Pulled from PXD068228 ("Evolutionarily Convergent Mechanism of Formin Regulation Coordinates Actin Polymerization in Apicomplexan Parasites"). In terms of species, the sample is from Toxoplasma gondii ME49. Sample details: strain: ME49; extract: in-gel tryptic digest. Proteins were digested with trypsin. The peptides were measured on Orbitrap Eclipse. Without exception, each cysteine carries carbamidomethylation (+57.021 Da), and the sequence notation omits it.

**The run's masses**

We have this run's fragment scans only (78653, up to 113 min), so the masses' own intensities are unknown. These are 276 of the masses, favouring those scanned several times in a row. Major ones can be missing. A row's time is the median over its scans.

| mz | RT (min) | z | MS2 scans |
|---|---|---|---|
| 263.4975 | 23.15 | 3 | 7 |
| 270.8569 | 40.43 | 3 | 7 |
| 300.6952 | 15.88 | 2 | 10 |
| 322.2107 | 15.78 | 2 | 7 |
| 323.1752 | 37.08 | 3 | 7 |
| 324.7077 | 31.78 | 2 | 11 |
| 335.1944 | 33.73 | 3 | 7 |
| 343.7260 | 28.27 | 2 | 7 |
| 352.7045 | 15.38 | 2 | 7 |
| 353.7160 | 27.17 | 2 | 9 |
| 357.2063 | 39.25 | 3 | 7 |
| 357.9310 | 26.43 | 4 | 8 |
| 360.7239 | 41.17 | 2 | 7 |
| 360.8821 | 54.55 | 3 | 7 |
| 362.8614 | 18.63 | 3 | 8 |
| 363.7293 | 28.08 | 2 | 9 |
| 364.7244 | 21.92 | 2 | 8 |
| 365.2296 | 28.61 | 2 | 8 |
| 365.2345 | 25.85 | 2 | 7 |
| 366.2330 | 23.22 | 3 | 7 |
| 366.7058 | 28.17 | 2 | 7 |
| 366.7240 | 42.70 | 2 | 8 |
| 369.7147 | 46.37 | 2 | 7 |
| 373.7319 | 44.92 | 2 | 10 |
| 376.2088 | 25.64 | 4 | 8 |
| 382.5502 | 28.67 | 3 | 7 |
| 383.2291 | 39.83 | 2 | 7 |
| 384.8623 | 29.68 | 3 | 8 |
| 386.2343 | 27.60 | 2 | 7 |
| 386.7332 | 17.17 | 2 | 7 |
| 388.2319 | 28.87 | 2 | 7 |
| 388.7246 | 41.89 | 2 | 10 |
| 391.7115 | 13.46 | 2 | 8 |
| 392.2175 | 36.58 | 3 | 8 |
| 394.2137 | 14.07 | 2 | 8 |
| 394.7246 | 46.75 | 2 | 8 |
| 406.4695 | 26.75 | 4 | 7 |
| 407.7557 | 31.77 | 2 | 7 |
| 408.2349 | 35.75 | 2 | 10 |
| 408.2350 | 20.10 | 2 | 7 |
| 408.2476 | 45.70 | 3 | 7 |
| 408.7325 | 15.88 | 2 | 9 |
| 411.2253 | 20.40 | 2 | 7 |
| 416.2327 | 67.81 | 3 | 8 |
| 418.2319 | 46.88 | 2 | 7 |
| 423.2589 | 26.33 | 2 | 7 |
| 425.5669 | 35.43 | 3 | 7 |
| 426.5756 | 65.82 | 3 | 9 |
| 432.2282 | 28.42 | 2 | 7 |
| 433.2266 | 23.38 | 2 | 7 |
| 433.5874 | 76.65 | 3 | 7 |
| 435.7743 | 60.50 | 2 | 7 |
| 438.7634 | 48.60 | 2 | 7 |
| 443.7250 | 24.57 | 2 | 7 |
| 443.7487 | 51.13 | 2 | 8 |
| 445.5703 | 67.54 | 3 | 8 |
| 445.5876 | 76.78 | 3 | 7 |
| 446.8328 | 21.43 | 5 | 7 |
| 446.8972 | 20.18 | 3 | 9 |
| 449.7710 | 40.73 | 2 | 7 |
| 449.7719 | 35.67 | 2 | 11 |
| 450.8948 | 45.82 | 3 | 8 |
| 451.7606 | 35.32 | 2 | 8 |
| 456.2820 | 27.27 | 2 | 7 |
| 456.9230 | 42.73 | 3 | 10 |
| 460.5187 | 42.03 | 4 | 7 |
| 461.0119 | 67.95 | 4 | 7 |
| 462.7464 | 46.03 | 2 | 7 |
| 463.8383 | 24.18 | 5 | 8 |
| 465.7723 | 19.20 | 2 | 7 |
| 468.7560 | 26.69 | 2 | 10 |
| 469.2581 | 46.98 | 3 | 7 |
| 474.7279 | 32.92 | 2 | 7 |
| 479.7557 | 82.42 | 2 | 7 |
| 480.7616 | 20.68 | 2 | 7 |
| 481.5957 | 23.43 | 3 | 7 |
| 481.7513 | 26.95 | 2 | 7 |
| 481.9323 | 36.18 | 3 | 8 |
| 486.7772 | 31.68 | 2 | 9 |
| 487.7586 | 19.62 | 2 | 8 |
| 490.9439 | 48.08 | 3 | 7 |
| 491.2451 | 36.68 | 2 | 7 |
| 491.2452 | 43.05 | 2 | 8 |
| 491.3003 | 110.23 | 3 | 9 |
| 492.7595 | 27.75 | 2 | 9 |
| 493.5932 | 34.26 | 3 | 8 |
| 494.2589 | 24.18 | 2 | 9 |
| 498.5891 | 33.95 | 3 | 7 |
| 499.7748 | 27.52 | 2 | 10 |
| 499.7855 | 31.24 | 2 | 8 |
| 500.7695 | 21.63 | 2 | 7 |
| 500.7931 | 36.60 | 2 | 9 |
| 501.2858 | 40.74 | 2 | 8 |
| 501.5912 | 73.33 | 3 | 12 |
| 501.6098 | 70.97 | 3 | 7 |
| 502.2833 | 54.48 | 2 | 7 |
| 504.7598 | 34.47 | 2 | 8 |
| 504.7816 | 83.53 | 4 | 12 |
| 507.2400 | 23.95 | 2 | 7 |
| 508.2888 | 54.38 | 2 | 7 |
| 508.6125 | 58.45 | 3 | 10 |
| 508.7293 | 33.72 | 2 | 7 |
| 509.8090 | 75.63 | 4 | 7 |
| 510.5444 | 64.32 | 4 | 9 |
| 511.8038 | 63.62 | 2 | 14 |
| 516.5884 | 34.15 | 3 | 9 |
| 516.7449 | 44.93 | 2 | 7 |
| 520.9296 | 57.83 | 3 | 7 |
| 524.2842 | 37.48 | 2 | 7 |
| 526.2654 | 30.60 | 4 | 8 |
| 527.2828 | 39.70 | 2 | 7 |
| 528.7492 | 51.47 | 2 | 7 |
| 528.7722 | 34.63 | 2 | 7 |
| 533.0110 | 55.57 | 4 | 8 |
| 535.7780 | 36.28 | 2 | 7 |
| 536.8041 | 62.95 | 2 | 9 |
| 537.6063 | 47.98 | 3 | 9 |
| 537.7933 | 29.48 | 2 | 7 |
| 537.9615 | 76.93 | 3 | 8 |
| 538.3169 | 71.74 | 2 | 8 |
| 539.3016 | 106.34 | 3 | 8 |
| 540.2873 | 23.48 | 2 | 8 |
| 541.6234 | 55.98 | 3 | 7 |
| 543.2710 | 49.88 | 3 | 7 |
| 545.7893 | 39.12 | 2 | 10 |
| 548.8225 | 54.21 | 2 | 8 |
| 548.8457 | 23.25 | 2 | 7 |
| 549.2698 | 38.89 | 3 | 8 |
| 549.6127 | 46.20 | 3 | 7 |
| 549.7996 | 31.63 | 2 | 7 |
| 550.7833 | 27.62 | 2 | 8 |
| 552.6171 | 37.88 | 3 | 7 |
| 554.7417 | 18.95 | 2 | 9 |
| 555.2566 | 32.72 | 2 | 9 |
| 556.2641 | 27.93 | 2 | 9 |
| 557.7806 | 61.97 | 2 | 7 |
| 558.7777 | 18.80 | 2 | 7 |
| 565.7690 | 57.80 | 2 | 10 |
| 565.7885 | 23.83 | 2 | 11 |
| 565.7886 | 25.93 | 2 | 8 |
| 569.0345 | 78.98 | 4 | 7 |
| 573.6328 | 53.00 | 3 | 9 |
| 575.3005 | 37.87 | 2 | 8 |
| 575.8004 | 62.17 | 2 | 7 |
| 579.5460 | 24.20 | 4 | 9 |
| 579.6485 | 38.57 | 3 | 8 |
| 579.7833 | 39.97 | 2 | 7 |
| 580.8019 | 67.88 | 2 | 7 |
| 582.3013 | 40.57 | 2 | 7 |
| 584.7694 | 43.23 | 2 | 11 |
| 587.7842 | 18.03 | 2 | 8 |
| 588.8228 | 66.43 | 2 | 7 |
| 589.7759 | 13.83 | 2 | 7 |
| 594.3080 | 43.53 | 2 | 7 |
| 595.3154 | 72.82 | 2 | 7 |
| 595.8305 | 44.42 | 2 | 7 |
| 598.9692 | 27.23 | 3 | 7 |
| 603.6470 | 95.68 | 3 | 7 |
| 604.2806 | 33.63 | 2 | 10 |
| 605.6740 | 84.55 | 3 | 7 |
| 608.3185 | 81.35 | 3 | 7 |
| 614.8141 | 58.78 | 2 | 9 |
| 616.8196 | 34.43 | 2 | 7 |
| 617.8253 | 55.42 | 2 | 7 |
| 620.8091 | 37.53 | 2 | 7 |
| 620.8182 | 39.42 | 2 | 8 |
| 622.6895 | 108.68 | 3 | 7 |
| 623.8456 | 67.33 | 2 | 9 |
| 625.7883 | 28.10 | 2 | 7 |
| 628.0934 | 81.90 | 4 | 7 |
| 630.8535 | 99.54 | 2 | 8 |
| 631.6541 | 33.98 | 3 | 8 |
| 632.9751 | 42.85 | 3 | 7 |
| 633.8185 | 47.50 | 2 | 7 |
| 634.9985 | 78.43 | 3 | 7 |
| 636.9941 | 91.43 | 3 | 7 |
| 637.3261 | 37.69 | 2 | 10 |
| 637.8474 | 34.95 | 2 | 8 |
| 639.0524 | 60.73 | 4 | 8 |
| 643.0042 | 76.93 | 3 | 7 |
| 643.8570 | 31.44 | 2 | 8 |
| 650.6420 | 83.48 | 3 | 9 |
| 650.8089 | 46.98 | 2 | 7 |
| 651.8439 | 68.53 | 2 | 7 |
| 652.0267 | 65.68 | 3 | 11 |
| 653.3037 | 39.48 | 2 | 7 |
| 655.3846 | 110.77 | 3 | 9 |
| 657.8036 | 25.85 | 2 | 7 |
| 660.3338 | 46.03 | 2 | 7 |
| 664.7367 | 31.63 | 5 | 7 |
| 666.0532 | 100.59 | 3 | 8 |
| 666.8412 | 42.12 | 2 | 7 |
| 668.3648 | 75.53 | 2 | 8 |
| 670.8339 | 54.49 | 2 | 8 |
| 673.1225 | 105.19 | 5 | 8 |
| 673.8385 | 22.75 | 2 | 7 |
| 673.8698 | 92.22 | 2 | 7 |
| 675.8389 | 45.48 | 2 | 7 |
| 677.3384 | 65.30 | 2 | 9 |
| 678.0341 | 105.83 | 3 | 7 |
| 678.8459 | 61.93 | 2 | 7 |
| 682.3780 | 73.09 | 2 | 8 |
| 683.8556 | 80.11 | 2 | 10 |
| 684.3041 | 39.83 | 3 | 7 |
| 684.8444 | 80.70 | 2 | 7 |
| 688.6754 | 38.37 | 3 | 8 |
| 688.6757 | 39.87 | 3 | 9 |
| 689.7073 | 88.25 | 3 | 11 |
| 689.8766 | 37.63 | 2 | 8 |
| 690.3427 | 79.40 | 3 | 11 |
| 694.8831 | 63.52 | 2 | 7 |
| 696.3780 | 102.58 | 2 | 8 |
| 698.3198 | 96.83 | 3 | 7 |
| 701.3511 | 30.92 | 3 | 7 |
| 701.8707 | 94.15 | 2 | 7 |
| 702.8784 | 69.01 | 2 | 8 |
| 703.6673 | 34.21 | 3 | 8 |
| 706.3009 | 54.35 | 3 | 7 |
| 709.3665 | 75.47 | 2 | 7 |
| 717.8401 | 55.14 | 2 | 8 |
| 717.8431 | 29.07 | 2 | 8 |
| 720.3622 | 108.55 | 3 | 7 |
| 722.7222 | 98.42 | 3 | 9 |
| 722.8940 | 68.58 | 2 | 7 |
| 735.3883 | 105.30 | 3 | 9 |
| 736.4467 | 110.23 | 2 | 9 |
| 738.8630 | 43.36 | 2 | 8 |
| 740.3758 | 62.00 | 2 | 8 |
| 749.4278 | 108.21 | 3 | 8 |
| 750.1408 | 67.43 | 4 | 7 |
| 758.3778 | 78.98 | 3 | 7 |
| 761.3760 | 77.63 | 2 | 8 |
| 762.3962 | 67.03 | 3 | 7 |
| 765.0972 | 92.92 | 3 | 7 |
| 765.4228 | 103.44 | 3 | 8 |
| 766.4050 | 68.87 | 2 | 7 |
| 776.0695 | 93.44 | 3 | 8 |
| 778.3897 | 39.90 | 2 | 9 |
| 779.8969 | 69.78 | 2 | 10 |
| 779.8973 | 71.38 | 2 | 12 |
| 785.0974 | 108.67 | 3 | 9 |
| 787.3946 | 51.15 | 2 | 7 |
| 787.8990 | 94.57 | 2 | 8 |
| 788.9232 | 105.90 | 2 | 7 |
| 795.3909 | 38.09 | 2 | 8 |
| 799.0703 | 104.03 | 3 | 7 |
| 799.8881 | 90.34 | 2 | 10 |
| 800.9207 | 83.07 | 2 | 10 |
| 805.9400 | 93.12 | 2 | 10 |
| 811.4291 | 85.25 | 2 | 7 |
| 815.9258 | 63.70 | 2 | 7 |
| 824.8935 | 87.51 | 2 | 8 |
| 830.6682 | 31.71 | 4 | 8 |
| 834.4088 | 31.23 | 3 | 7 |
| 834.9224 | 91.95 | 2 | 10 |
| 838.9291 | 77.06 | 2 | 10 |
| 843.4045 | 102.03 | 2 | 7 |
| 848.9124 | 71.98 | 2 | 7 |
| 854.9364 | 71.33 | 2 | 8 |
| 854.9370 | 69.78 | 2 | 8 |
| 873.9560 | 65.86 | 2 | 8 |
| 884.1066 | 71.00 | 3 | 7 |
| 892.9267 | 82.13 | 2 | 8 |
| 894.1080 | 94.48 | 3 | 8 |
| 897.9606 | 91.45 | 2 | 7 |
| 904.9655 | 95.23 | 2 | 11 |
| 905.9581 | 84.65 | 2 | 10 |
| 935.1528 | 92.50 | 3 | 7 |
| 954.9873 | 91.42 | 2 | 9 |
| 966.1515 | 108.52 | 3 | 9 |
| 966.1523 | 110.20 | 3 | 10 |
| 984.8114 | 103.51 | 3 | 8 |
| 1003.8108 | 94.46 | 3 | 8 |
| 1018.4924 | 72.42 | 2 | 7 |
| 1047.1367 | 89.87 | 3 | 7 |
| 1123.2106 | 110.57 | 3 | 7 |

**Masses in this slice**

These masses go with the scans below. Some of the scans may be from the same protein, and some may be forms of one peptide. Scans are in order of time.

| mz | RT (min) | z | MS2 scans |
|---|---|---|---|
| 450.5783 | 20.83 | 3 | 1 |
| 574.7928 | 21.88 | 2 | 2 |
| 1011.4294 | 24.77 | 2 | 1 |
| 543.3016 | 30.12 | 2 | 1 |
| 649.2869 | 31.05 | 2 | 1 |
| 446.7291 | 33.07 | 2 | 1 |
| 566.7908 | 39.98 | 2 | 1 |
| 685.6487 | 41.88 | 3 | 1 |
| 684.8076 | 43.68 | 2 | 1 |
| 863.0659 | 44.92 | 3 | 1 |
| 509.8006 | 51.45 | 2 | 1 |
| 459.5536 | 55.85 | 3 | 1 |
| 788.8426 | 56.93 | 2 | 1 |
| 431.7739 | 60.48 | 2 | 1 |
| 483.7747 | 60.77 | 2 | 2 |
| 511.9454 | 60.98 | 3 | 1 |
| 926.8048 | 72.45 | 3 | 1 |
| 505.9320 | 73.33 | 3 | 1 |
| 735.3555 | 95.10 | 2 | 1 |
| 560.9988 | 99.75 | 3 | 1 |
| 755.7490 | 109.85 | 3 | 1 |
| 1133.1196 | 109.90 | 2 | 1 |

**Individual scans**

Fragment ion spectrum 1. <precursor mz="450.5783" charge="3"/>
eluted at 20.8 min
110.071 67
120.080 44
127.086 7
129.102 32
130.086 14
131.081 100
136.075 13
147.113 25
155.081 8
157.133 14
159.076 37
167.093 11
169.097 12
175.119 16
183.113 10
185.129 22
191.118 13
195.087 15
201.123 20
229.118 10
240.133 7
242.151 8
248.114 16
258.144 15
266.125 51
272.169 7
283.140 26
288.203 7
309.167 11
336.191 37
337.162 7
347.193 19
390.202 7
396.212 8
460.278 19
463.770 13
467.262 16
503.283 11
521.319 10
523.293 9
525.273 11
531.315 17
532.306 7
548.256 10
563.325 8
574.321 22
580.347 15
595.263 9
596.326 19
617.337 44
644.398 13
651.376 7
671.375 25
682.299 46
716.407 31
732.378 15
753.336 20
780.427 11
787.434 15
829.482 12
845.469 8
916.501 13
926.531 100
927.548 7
What each peak is: 147.113 y1 | 347.193 y3 | 460.278 y4 | 531.315 y5 | 644.398 y6 | 829.482 y8 | 926.531 y9 | 463.770 y9²⁺ | 532.306 y10²⁺ | 596.326 y12²⁺ | 159.076 b2 | 129.102 y1-H2O | 130.086 y1-NH3 | 258.144 y2-H2O | 523.293 y10-H2O²⁺ | 131.081 a2 | 266.125 internal-AGH | 283.140 internal-PGQ | 337.162 internal-AAGH | 467.262 internal-PGQLA | 580.347 internal-PGQLAL | 110.071 H immonium
Hits:
#1 SAAGHPGQLALAEK - 99%
From: RFTS domain-containing protein (TGME49_228120, S8GFS8)

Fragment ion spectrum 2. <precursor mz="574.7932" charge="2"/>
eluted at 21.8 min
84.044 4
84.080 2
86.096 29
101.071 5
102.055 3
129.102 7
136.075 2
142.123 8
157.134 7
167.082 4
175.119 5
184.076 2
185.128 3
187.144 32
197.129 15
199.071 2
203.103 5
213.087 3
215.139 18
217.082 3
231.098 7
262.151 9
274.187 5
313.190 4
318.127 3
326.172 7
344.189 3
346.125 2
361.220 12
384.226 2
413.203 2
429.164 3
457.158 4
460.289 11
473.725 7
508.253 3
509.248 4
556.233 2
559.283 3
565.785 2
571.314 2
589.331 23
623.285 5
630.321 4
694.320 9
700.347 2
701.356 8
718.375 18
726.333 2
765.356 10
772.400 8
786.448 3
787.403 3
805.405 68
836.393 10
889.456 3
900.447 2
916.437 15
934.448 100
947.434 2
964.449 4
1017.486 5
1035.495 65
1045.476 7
What each peak is: 175.119 y1 | 836.393 y6 | 964.449 y7 | 1035.495 y8 | 185.128 b2 | 313.190 b3 | 772.400 y6-CH4SO | 947.434 y7-NH3 | 473.725 y7-H2O²⁺ | 1017.486 y8-H2O | 509.248 y8-H2O²⁺ | 157.134 a2 | 565.785 parent-H2O²⁺ | 84.044 E-H2O immonium | 84.080 K-NH3 immonium | 86.096 L/I immonium | 101.071 Q immonium | 102.055 E immonium
Hits:
#1 IAQM[Oxidation]KEEQR - 80%
#2 another sequence or form - 20%
From: RFTS domain-containing protein (TGME49_228120, S8GFS8), if the peptide is right

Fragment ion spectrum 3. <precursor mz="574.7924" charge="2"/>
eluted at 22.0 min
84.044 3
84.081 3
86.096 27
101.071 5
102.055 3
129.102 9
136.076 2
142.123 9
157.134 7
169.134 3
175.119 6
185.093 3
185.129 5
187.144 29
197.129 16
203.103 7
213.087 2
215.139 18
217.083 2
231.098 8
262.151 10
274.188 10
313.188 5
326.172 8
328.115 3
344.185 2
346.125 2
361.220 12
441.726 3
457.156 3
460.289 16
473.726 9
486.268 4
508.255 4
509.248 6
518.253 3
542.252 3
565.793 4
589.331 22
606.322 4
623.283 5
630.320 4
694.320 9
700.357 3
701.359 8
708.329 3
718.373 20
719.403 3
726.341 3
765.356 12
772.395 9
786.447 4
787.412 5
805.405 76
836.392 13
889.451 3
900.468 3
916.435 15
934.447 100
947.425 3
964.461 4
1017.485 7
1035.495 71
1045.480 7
What each peak is: 175.119 y1 | 836.392 y6 | 964.461 y7 | 1035.495 y8 | 518.253 y8²⁺ | 185.129 b2 | 313.188 b3 | 772.395 y6-CH4SO | 947.425 y7-NH3 | 473.726 y7-H2O²⁺ | 1017.485 y8-H2O | 509.248 y8-H2O²⁺ | 157.134 a2 | 565.793 parent-H2O²⁺ | 84.044 E-H2O immonium | 84.081 K-NH3 immonium | 86.096 L/I immonium | 101.071 Q immonium | 102.055 E immonium
Hits:
#1 IAQM[Oxidation]KEEQR - 85%
#2 another sequence or form - 15%
From: RFTS domain-containing protein (TGME49_228120, S8GFS8)

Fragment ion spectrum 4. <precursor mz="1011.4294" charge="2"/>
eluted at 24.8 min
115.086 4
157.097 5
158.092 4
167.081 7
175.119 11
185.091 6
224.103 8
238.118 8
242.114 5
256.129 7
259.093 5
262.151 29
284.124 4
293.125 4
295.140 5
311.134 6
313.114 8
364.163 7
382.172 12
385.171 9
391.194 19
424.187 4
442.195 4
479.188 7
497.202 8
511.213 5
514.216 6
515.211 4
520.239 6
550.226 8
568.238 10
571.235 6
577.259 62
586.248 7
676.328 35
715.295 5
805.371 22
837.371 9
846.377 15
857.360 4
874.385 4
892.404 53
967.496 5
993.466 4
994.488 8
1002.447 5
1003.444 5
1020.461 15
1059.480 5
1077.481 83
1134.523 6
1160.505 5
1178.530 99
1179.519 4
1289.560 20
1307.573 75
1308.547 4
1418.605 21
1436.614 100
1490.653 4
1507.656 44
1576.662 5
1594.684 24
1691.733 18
What each peak is: 175.119 y1 | 262.151 y2 | 391.194 y3 | 520.239 y4 | 577.259 y5 | 676.328 y6 | 805.371 y7 | 892.404 y8 | 1020.461 y9 | 1077.481 y10 | 1178.530 y11 | 1307.573 y12 | 1436.614 y13 | 1507.656 y14 | 1594.684 y15 | 1691.733 y16 | 846.377 y16²⁺ | 515.211 b6 | 586.248 b7 | 715.295 b8 | 158.092 y1-NH3 | 874.385 y8-H2O | 1002.447 y9-H2O | 1059.480 y10-H2O | 1289.560 y12-H2O | 1418.605 y13-H2O | 1576.662 y15-H2O | 837.371 y16-H2O²⁺ | 313.114 b4-H2O | 497.202 b6-H2O | 568.238 b7-H2O | 157.097 internal-VG | 167.081 internal-PS-H2O | 185.091 internal-PS | 224.103 internal-SGP-H2O | 238.118 internal-PSA-H2O | 242.114 internal-SGP | 256.129 internal-PSA | 259.093 internal-EE | 385.171 internal-PSAE | 514.216 internal-PSAEE | 1003.444 y9-H2O+i
Hits:
#1 ADSGPSAEETGQSEVGEESR - 99%
From: RFTS domain-containing protein (TGME49_228120, S8GFS8)

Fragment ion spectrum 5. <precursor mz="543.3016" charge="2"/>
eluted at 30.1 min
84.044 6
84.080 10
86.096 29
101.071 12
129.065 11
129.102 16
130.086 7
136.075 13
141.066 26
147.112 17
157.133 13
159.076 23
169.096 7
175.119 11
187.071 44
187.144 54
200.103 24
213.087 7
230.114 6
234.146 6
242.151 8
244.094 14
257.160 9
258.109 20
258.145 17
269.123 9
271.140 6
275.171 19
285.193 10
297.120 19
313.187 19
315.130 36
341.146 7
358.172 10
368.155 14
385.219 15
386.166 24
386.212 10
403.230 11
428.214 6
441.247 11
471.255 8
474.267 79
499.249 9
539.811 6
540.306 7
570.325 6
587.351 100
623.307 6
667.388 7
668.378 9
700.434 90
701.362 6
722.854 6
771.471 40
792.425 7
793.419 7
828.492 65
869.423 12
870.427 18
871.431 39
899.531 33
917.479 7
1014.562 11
What each peak is: 147.112 y1 | 403.230 y4 | 474.267 y5 | 587.351 y6 | 828.492 y9 | 899.531 y10 | 187.071 b2 | 258.109 b3 | 428.214 b5 | 499.249 b6 | 129.102 y1-H2O | 130.086 y1-NH3 | 385.219 y4-H2O | 570.325 y6-NH3 | 159.076 a2 | 230.114 a3 | 471.255 a6 | 242.151 internal-AAV | 313.187 internal-AAAV | 84.080 K-NH3 immonium | 86.096 L/I immonium
Hits:
#1 DAAAVALANAAK - 99%
From: RFTS domain-containing protein (TGME49_228120, S8GFS8)

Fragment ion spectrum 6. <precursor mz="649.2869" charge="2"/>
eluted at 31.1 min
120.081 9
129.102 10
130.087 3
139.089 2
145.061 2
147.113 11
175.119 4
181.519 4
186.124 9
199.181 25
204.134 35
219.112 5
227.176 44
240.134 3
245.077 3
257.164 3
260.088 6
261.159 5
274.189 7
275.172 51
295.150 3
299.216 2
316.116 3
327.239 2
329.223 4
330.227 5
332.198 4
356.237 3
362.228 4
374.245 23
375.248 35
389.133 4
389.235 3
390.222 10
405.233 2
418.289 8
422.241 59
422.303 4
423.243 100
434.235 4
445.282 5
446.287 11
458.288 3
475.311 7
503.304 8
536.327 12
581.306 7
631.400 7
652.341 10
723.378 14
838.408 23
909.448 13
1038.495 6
What each peak is: 175.119 y1 | 434.235 y4 | 581.306 y5 | 652.341 y6 | 723.378 y7 | 838.408 y8 | 909.448 y9 | 1038.495 y10 | 145.061 b2 | 260.088 b3 | 389.133 b4 | 120.081 F immonium
Hits:
#1 SGDEADAAFSATR - 99%
From: RFTS domain-containing protein (TGME49_228120, S8GFS8)

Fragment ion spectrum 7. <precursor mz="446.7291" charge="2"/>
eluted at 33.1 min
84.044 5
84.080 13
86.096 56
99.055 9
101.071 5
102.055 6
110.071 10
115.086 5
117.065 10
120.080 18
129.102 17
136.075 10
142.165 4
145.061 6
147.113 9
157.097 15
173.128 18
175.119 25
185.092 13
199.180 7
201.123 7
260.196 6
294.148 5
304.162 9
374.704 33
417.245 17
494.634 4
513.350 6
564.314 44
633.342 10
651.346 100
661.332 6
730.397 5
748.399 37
What each peak is: 175.119 y1 | 304.162 y2 | 417.245 y3 | 564.314 y4 | 651.346 y5 | 748.399 y6 | 374.704 y6²⁺ | 145.061 b2 | 117.065 a2 | 157.097 internal-SP-CO | 185.092 internal-SP | 84.044 E-H2O immonium | 86.096 L/I immonium | 102.055 E immonium | 120.080 F immonium
Hits:
#1 GSPSFLER - 99%
From: RFTS domain-containing protein (TGME49_228120, S8GFS8)

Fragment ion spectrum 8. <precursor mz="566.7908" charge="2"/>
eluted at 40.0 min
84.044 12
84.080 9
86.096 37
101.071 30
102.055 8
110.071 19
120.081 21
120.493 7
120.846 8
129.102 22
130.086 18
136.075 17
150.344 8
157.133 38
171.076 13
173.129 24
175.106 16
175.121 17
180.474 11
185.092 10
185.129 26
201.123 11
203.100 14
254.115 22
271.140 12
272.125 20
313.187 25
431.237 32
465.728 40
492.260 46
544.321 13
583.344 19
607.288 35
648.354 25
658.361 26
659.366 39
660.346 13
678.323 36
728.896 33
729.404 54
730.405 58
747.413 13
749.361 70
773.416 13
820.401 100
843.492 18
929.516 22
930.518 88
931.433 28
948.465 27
Compared with scan 3, this peptide measures about 16.00 Da lighter. The peaks in common include that scan's b2, b3 and y1. Moved by the same mass: scan 3's y6 to 820.401, y7 to 948.465.
What each peak is: 175.121 y1 | 820.401 y6 | 948.465 y7 | 185.129 b2 | 313.187 b3 | 272.125 y4-H2O²⁺ | 931.433 y7-NH3 | 465.728 y7-H2O²⁺ | 157.133 a2 | 84.044 E-H2O immonium | 84.080 K-NH3 immonium | 86.096 L/I immonium | 101.071 Q immonium | 102.055 E immonium
Hits:
#1 IAQMKEEQR - 90%
From: RFTS domain-containing protein (TGME49_228120, S8GFS8)
Likely also present: TTSLANLAQGR, 2+, precursor 566.31. Ions: 431.237 y4 | 544.321 y5 | 658.361 y6 | 729.404 y7 | 929.516 y9

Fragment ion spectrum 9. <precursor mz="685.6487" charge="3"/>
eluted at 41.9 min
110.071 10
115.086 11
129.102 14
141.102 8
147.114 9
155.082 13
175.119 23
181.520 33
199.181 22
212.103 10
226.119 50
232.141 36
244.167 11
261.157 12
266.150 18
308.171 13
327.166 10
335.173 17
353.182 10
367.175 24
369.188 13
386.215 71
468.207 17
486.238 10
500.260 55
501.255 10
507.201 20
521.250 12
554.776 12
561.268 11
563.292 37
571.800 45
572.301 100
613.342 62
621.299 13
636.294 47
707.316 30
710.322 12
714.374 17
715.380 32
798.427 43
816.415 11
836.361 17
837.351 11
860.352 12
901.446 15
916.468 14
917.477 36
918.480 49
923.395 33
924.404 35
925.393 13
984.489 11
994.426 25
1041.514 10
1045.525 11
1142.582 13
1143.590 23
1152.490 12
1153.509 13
What each peak is: 175.119 y1 | 232.141 y2 | 386.215 y4 | 500.260 y5 | 613.342 y6 | 798.427 y8 | 984.489 y10 | 1041.514 y11 | 860.352 b10 | 369.188 y4-NH3 | 561.268 y12-NH3²⁺ | 212.103 internal-GPG
Hits:
#1 AGAEGVCGASGPGGENALNPGGR - 90%
From: RFTS domain-containing protein (TGME49_228120, S8GFS8)

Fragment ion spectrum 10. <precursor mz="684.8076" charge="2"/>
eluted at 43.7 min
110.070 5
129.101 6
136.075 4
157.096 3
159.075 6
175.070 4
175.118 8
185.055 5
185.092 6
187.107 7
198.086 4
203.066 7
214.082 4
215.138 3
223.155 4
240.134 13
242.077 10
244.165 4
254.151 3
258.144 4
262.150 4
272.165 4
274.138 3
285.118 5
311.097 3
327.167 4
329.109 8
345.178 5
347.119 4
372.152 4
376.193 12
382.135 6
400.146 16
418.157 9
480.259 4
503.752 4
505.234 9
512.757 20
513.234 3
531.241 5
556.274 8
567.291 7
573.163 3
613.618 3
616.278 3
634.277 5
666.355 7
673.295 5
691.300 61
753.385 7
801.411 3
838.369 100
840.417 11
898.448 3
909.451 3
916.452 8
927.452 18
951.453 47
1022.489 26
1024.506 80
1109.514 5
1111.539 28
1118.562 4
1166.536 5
What each peak is: 175.118 y1 | 262.150 y2 | 376.193 y4 | 505.234 y5 | 634.277 y6 | 691.300 y7 | 838.369 y8 | 951.453 y9 | 1022.489 y10 | 1109.514 y11 | 1166.536 y12 | 203.066 b2 | 347.119 b4 | 418.157 b5 | 531.241 b6 | 673.295 y7-H2O | 185.055 b2-H2O | 242.077 b3-H2O | 329.109 b4-H2O | 400.146 b5-H2O | 513.234 b6-H2O | 175.070 a2 | 159.075 internal-SA
Hits:
#1 DSGSALFGEEGGSR - 99%
From: RFTS domain-containing protein (TGME49_228120, S8GFS8)

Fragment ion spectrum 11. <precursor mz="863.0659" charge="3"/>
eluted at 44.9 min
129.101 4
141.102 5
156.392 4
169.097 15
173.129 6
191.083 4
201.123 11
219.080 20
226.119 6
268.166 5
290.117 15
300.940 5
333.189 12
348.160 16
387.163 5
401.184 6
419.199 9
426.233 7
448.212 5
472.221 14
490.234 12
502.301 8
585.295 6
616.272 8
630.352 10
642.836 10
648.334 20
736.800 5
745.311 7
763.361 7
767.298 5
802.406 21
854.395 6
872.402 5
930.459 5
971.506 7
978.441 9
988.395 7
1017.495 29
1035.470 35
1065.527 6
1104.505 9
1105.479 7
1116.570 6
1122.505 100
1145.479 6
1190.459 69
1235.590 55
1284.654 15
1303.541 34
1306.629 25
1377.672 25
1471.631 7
What each peak is: 502.301 y6 | 630.352 y8 | 802.406 y10 | 930.459 y11 | 1017.495 y12 | 1116.570 y13 | 1284.654 y15 | 642.836 y15²⁺ | 387.163 b3 | 616.272 b5 | 745.311 b6 | 988.395 b9 | 1190.459 b11 | 1303.541 b12 | 1471.631 b14 | 129.101 y1-H2O | 201.123 y2-NH3 | 585.295 y14-H2O²⁺ | 1105.479 b23-H2O²⁺ | 268.166 internal-PAV
Hits:
#1 RDDTQEGGESDLPAVSQGDGAAAAAAK - 90%
From: RFTS domain-containing protein (TGME49_228120, S8GFS8)

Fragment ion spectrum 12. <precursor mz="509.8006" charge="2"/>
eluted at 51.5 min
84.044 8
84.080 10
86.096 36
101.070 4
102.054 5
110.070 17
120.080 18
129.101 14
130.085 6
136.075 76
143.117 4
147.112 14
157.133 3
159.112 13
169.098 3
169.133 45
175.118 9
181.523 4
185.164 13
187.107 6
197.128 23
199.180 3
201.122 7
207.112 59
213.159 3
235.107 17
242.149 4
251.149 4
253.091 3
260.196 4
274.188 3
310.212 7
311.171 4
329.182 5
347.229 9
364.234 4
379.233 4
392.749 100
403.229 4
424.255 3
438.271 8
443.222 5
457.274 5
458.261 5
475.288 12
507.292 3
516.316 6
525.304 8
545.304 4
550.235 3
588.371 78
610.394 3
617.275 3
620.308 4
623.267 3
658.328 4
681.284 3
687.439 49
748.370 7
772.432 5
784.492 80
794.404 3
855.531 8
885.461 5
What each peak is: 147.112 y1 | 260.196 y2 | 347.229 y3 | 475.288 y4 | 588.371 y5 | 687.439 y6 | 784.492 y7 | 392.749 y7²⁺ | 855.531 y8 | 235.107 b2 | 129.101 y1-H2O | 130.085 y1-NH3 | 457.274 y4-H2O | 458.261 y4-NH3 | 207.112 a2 | 169.098 internal-AP | 169.133 internal-PV-CO | 185.164 internal-VL-CO | 197.128 internal-PV | 201.122 internal-SL | 213.159 internal-VL | 242.149 internal-LQ | 310.212 internal-PVL | 311.171 internal-LQS-H2O | 329.182 internal-LQS | 438.271 internal-PVLQ | 525.304 internal-PVLQS | 84.044 Q-NH3 immonium | 84.080 K-NH3 immonium | 86.096 L/I immonium | 101.070 Q immonium | 136.075 Y immonium
Hits:
#1 YAPVLQSLK - 99%
From: RFTS domain-containing protein (TGME49_228120, S8GFS8)

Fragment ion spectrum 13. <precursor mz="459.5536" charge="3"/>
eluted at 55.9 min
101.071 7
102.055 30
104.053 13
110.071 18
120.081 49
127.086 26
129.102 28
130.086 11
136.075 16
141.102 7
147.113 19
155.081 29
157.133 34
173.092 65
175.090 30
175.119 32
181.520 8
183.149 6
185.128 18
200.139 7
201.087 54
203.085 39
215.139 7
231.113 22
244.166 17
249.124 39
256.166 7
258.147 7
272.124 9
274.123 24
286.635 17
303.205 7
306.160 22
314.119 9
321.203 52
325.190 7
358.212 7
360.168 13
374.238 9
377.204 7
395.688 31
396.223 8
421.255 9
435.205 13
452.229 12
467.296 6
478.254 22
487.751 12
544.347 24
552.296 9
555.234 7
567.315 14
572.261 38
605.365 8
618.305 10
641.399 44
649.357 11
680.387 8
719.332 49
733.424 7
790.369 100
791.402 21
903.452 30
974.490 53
What each peak is: 175.119 y1 | 306.160 y2 | 435.205 y3 | 572.261 y4 | 286.635 y4²⁺ | 719.332 y5 | 360.168 y5²⁺ | 790.369 y6 | 395.688 y6²⁺ | 903.452 y7 | 452.229 y7²⁺ | 974.490 y8 | 487.751 y8²⁺ | 201.087 b2 | 272.124 b3 | 555.234 y4-NH3 | 173.092 a2 | 157.133 internal-AI-CO | 175.090 internal-AM-CO | 185.128 internal-AI | 203.085 internal-AM | 256.166 internal-AIA | 274.123 internal-AMA | 102.055 E immonium | 104.053 M immonium | 110.071 H immonium | 120.081 F immonium
Hits:
#1 AEAMAIAFHEMR - 99%
From: RFTS domain-containing protein (TGME49_228120, S8GFS8)

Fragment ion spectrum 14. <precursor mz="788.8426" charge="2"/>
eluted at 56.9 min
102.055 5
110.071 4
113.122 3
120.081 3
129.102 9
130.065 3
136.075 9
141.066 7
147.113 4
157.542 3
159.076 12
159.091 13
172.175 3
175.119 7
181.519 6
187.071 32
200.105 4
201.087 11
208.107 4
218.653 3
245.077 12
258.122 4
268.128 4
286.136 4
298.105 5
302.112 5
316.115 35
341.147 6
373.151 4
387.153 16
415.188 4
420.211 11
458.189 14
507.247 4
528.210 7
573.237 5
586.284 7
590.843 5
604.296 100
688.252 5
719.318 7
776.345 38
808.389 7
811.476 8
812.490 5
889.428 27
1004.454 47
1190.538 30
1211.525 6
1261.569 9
What each peak is: 147.113 y1 | 420.211 y4 | 507.247 y5 | 604.296 y6 | 719.318 y7 | 776.345 y8 | 889.428 y9 | 1004.454 y10 | 1190.538 y11 | 1261.569 y12 | 187.071 b2 | 316.115 b3 | 387.153 b4 | 573.237 b5 | 688.252 b6 | 129.102 y1-H2O | 586.284 y6-H2O | 298.105 b3-H2O | 159.076 a2 | 201.087 internal-EA | 245.077 internal-DE | 258.122 internal-AW | 302.112 internal-WD | 373.151 internal-AWD | 458.189 internal-PSTGD | 102.055 E immonium | 159.091 W immonium
Hits:
#1 ADEAWDLGDPSTGDK - 99%
From: RFTS domain-containing protein (TGME49_228120, S8GFS8)

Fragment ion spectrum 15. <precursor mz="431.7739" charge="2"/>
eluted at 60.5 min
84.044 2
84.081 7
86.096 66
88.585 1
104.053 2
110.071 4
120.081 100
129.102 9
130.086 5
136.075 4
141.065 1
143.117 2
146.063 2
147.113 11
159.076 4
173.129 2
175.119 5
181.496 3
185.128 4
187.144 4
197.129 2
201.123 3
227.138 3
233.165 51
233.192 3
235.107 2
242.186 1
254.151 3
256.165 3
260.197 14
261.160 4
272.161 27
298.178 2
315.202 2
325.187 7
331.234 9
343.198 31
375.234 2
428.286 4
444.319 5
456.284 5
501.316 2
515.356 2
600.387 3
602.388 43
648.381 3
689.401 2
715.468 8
What each peak is: 147.113 y1 | 260.197 y2 | 331.234 y3 | 444.319 y4 | 515.356 y5 | 602.388 y6 | 715.468 y7 | 261.160 b2 | 129.102 y1-H2O | 130.086 y1-NH3 | 242.186 y2-H2O | 233.165 a2 | 141.065 internal-SA-H2O | 159.076 internal-SA | 173.129 internal-IS-CO | 185.128 internal-AL | 201.123 internal-IS | 254.151 internal-ISA-H2O | 256.165 internal-ALA | 272.161 internal-ISA | 343.198 internal-SALA | 84.081 K-NH3 immonium | 86.096 L/I immonium | 120.081 F immonium
Hits:
#1 FISALAIK - 99%
From: RFTS domain-containing protein (TGME49_228120, S8GFS8)

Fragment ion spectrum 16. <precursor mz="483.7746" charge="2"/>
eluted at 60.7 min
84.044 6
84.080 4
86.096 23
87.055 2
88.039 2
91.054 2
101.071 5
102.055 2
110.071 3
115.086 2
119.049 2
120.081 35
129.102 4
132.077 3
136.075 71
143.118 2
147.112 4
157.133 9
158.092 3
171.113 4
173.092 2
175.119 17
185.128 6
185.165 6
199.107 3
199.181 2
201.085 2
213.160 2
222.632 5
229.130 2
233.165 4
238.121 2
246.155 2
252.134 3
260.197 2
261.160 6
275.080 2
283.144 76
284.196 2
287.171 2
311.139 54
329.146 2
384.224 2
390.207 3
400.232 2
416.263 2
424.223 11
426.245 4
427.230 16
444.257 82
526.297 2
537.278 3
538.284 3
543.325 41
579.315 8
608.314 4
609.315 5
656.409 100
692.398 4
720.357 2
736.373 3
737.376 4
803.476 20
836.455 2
What each peak is: 175.119 y1 | 246.155 y2 | 444.257 y4 | 222.632 y4²⁺ | 543.325 y5 | 656.409 y6 | 803.476 y7 | 311.139 b2 | 424.223 b3 | 158.092 y1-NH3 | 229.130 y2-NH3 | 426.245 y4-H2O | 427.230 y4-NH3 | 526.297 y5-NH3 | 283.144 a2 | 171.113 internal-PT-CO | 173.092 internal-TA | 185.165 internal-LV-CO | 199.107 internal-PT | 213.160 internal-LV | 233.165 internal-FL-CO | 261.160 internal-FL | 86.096 L/I immonium | 120.081 F immonium | 136.075 Y immonium
Hits:
#1 YFLVPTAR - 99%
From: RFTS domain-containing protein (TGME49_228120, S8GFS8)
Likely also present: ALVAEQVQAFSQR, 3+, precursor 482.93. Ions: 185.128 b2 | 284.196 b3 | 390.207 y3 | 537.278 y4 | 608.314 y5 | 736.373 y6

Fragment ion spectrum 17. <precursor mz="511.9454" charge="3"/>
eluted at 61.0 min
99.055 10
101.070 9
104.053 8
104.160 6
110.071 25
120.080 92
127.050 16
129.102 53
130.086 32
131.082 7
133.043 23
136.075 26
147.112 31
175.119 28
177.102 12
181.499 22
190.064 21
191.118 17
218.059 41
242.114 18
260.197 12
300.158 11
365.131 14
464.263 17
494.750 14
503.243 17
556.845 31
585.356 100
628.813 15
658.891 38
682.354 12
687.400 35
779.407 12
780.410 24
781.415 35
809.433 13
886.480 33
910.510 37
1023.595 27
What each peak is: 147.112 y1 | 260.197 y2 | 556.845 y11²⁺ | 585.356 y12²⁺ | 658.891 y13²⁺ | 687.400 y14²⁺ | 218.059 b2 | 365.131 b3 | 129.102 y1-H2O | 130.086 y1-NH3 | 628.813 b13-H2O²⁺ | 133.043 a1 | 190.064 a2 | 120.080 F immonium
Hits:
#1 CGFGGSLLRPSAALK - 90%
From: RFTS domain-containing protein (TGME49_228120, S8GFS8)

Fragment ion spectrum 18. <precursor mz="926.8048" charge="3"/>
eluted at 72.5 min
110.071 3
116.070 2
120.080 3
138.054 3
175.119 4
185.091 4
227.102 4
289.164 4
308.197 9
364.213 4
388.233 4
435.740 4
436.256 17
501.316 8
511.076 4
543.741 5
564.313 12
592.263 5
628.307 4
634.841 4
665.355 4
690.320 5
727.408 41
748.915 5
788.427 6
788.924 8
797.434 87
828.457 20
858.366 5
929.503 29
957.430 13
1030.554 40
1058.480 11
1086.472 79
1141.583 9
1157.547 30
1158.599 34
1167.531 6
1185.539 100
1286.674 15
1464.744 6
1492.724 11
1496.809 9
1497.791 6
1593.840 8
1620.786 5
What each peak is: 175.119 y1 | 289.164 y3 | 388.233 y4 | 501.316 y5 | 727.408 y7 | 364.213 y7²⁺ | 828.457 y8 | 929.503 y9 | 1030.554 y10 | 1158.599 y11 | 1286.674 y12 | 1496.809 y14 | 748.915 y14²⁺ | 1593.840 y15 | 797.434 y15²⁺ | 957.430 b8 | 1086.472 b9 | 543.741 b9²⁺ | 1185.539 b10 | 690.320 b12²⁺ | 1492.724 b13 | 1620.786 b14 | 1141.583 y11-NH3 | 634.841 y12-H2O²⁺ | 788.427 y15-H2O²⁺ | 788.924 y15-NH3²⁺ | 1167.531 b10-H2O | 1058.480 a9 | 1157.547 a10 | 1464.744 a13 | 227.102 internal-PE | 308.197 internal-PPL | 436.256 internal-PPLQ | 564.313 internal-PPLQQ
Hits:
#1 LDDDNRVEEVPPLQQTTTPEIVGGR - 99%
From: RFTS domain-containing protein (TGME49_228120, S8GFS8)

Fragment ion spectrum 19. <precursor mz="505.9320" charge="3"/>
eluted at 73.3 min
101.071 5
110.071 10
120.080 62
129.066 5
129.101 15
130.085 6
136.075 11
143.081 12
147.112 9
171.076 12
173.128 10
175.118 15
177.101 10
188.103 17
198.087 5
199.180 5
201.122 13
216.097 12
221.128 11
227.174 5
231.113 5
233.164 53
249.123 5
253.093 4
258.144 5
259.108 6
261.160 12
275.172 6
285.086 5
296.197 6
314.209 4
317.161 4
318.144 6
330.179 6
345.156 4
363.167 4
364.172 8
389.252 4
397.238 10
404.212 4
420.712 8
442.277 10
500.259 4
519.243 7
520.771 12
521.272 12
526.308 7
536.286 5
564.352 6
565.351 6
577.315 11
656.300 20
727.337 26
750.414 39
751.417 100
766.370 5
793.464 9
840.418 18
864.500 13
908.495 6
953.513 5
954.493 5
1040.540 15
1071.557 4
What each peak is: 147.112 y1 | 275.172 y2 | 404.212 y3 | 519.243 y4 | 656.300 y5 | 727.337 y6 | 364.172 y6²⁺ | 840.418 y7 | 420.712 y7²⁺ | 953.513 y8 | 1040.540 y9 | 520.771 y9²⁺ | 577.315 y10²⁺ | 216.097 b2 | 363.167 b3 | 129.101 y1-H2O | 130.085 y1-NH3 | 258.144 y2-NH3 | 198.087 b2-H2O | 345.156 b3-H2O | 188.103 a2 | 500.259 parent-NH3³⁺ | 296.197 internal-LSL-H2O | 314.209 internal-LSL | 101.071 Q immonium | 110.071 H immonium | 120.080 F immonium | 521.272 y9²⁺+i
Hits:
#1 NTFLSLLAHDEQK - 99%
From: RFTS domain-containing protein (TGME49_228120, S8GFS8)

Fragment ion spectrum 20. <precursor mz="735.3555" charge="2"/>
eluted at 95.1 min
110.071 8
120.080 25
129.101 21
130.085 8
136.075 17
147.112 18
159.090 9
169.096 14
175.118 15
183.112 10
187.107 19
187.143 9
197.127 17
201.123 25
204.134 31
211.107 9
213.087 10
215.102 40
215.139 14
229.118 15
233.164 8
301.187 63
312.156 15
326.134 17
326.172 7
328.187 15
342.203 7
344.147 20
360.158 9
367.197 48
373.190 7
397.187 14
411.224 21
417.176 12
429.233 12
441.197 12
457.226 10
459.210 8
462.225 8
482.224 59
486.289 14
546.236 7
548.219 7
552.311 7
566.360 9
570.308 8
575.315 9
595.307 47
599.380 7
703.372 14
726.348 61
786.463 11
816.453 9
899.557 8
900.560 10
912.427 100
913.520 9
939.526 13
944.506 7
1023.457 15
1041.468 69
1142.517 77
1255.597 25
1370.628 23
What each peak is: 147.112 y1 | 204.134 y2 | 367.197 y3 | 482.224 y4 | 595.307 y5 | 726.348 y6 | 912.427 y7 | 1041.468 y8 | 1142.517 y9 | 1255.597 y10 | 1370.628 y11 | 215.102 b2 | 328.187 b3 | 429.233 b4 | 129.101 y1-H2O | 130.085 y1-NH3 | 1023.457 y8-H2O | 411.224 b4-H2O | 187.107 a2 | 187.143 internal-LT-CO | 197.127 internal-LT-H2O | 201.123 internal-DL-CO | 215.139 internal-LT | 229.118 internal-DL | 360.158 internal-MID | 417.176 internal-TEW | 459.210 internal-DLTE | 546.236 internal-WMID | 548.219 internal-TEWM | 136.075 Y immonium | 159.090 W immonium
Hits:
#1 VDLTEWMIDYGK - 99%
From: RFTS domain-containing protein (TGME49_228120, S8GFS8)

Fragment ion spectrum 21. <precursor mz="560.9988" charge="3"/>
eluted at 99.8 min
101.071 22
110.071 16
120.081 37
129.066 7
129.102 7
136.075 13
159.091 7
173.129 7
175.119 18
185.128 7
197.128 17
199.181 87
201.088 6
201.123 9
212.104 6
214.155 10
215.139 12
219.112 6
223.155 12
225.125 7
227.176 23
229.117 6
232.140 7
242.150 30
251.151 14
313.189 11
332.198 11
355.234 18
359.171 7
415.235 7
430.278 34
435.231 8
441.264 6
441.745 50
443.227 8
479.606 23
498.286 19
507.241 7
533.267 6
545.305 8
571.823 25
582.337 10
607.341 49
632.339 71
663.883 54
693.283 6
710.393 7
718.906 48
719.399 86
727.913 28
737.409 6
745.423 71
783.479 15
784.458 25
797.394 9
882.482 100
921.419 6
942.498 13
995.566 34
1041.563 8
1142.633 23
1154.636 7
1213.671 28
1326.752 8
What each peak is: 175.119 y1 | 430.278 y4 | 545.305 y5 | 632.339 y6 | 745.423 y7 | 882.482 y8 | 441.745 y8²⁺ | 995.566 y9 | 498.286 y9²⁺ | 1142.633 y10 | 571.823 y10²⁺ | 1213.671 y11 | 607.341 y11²⁺ | 1326.752 y12 | 663.883 y12²⁺ | 727.913 y13²⁺ | 784.458 y14²⁺ | 227.176 b2 | 355.234 b3 | 718.906 y13-H2O²⁺ | 719.399 y13-NH3²⁺ | 199.181 a2 | 173.129 internal-IS-CO | 185.128 internal-LA | 201.123 internal-IS | 214.155 internal-LQ-CO | 219.112 internal-AF | 223.155 internal-LH-CO | 242.150 internal-LQ | 251.151 internal-LH | 313.189 internal-QLA | 332.198 internal-LAF | 101.071 Q immonium | 110.071 H immonium | 120.081 F immonium
Hits:
#1 LLQLAFLHISDALAR - 99%
From: RFTS domain-containing protein (TGME49_228120, S8GFS8)

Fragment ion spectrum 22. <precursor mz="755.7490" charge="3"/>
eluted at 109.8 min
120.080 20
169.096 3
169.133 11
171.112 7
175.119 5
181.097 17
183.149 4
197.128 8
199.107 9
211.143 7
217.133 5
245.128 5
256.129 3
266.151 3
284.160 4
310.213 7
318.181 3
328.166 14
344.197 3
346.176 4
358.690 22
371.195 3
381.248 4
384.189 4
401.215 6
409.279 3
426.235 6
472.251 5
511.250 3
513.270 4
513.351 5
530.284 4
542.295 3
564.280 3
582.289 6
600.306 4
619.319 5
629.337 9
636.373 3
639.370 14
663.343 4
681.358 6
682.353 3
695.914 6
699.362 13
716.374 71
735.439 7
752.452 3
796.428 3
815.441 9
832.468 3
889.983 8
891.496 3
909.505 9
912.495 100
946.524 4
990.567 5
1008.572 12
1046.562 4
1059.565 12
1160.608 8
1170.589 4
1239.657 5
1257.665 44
What each peak is: 175.119 y1 | 401.215 y3 | 472.251 y4 | 619.319 y5 | 716.374 y6 | 358.690 y6²⁺ | 815.441 y7 | 912.495 y8 | 1059.565 y9 | 530.284 y9²⁺ | 1160.608 y10 | 1257.665 y11 | 629.337 y11²⁺ | 371.195 b4 | 699.362 b8 | 796.428 b9 | 909.505 b10 | 1008.572 b11 | 384.189 y3-NH3 | 1239.657 y11-H2O | 889.983 y17-NH3²⁺ | 169.096 b2-H2O | 256.129 b3-H2O | 681.358 b8-H2O | 891.496 b10-H2O | 990.567 b11-H2O | 169.133 internal-PV-CO | 171.112 internal-PT-CO | 181.097 internal-PT-H2O | 183.149 internal-PL-CO | 197.128 internal-PV | 199.107 internal-PT | 211.143 internal-PL | 217.133 internal-FP-CO | 245.128 internal-FP | 266.151 internal-SPV-H2O | 284.160 internal-SPV | 310.213 internal-PLV | 328.166 internal-PTF-H2O | 344.197 internal-FPV | 346.176 internal-PTF | 381.248 internal-APLV | 426.235 internal-PVSAA | 542.295 internal-PTFPV | 120.080 F immonium
Hits:
#1 VSSPVSAAPLVPTFPVPFAPER - 99%
From: RFTS domain-containing protein (TGME49_228120, S8GFS8)

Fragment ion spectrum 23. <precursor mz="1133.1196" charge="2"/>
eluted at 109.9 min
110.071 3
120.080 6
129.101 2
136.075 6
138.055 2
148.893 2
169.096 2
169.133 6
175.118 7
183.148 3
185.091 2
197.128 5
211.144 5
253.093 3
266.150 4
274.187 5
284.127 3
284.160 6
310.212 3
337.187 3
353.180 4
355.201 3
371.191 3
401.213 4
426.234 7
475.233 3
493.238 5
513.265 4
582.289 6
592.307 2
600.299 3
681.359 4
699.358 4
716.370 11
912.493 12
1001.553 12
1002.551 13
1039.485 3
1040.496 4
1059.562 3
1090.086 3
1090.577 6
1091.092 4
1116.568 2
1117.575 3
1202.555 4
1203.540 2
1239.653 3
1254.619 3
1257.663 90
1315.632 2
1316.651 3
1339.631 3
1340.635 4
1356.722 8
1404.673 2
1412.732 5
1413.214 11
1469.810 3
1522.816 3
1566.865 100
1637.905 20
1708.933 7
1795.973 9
Same neutral mass as scan 22, in a different charge state and at about the same time. The peaks in common include scan 22's b4, b8, y1, y3, y6, y8, y9 and y11.
What each peak is: 175.118 y1 | 401.213 y3 | 716.370 y6 | 912.493 y8 | 1059.562 y9 | 1257.663 y11 | 1356.722 y12 | 1469.810 y13 | 1566.865 y14 | 1637.905 y15 | 1708.933 y16 | 1795.973 y17 | 371.191 b4 | 699.358 b8 | 1239.653 y11-H2O | 169.096 b2-H2O | 353.180 b4-H2O | 681.359 b8-H2O | 169.133 internal-PV-CO | 183.148 internal-PL-CO | 185.091 internal-SP | 197.128 internal-PV | 211.144 internal-PL | 266.150 internal-SPV-H2O | 284.160 internal-SPV | 310.212 internal-PLV | 426.234 internal-PVSAA | 120.080 F immonium
Hits:
#1 VSSPVSAAPLVPTFPVPFAPER - 95%
From: RFTS domain-containing protein (TGME49_228120, S8GFS8)

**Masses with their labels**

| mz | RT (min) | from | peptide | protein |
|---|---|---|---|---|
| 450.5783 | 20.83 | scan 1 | SAAGHPGQLALAEK | RFTS domain-containing protein (S8GFS8) |
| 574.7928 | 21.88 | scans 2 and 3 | IAQM[Oxidation]KEEQR | RFTS domain-containing protein (S8GFS8) |
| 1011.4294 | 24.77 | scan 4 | ADSGPSAEETGQSEVGEESR | RFTS domain-containing protein (S8GFS8) |
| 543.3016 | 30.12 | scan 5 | DAAAVALANAAK | RFTS domain-containing protein (S8GFS8) |
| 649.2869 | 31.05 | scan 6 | SGDEADAAFSATR | RFTS domain-containing protein (S8GFS8) |
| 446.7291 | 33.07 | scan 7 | GSPSFLER | RFTS domain-containing protein (S8GFS8) |
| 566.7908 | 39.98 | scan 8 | IAQMKEEQR | RFTS domain-containing protein (S8GFS8) |
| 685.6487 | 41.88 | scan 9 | AGAEGVCGASGPGGENALNPGGR | RFTS domain-containing protein (S8GFS8) |
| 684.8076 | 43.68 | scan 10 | DSGSALFGEEGGSR | RFTS domain-containing protein (S8GFS8) |
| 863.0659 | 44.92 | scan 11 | RDDTQEGGESDLPAVSQGDGAAAAAAK | RFTS domain-containing protein (S8GFS8) |
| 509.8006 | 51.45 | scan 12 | YAPVLQSLK | RFTS domain-containing protein (S8GFS8) |
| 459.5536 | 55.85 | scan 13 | AEAMAIAFHEMR | RFTS domain-containing protein (S8GFS8) |
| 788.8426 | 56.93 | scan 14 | ADEAWDLGDPSTGDK | RFTS domain-containing protein (S8GFS8) |
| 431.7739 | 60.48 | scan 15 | FISALAIK | RFTS domain-containing protein (S8GFS8) |
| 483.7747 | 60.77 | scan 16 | YFLVPTAR | RFTS domain-containing protein (S8GFS8) |
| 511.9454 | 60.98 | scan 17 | CGFGGSLLRPSAALK | RFTS domain-containing protein (S8GFS8) |
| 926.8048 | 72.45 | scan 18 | LDDDNRVEEVPPLQQTTTPEIVGGR | RFTS domain-containing protein (S8GFS8) |
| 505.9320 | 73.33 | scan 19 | NTFLSLLAHDEQK | RFTS domain-containing protein (S8GFS8) |
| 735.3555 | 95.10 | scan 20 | VDLTEWMIDYGK | RFTS domain-containing protein (S8GFS8) |
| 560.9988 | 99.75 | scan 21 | LLQLAFLHISDALAR | RFTS domain-containing protein (S8GFS8) |
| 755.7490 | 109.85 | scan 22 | VSSPVSAAPLVPTFPVPFAPER | RFTS domain-containing protein (S8GFS8) |
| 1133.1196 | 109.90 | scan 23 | VSSPVSAAPLVPTFPVPFAPER | RFTS domain-containing protein (S8GFS8) |

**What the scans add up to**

- Scans 1, 3, 4, 5, 6, 7, 8, 9, 10, 11, 12, 13, 14, 15, 16, 17, 18, 19, 20, 21, 22 and 23: 20 peptides of RFTS domain-containing protein (TGME49_228120, S8GFS8). These scans cover residues 85-97, 197-218, 252-259, 530-541, 568-576, 793-800, 889-913, 1287-1298, 1304-1317, 1363-1389, 1456-1470, 1536-1550, 1553-1566, 1845-1864, 2145-2156, 2402-2424, 2464-2471, 2584-2592, 2628-2642 and 3310-3322 of its 3945 residues. Scan 2 may belong here too.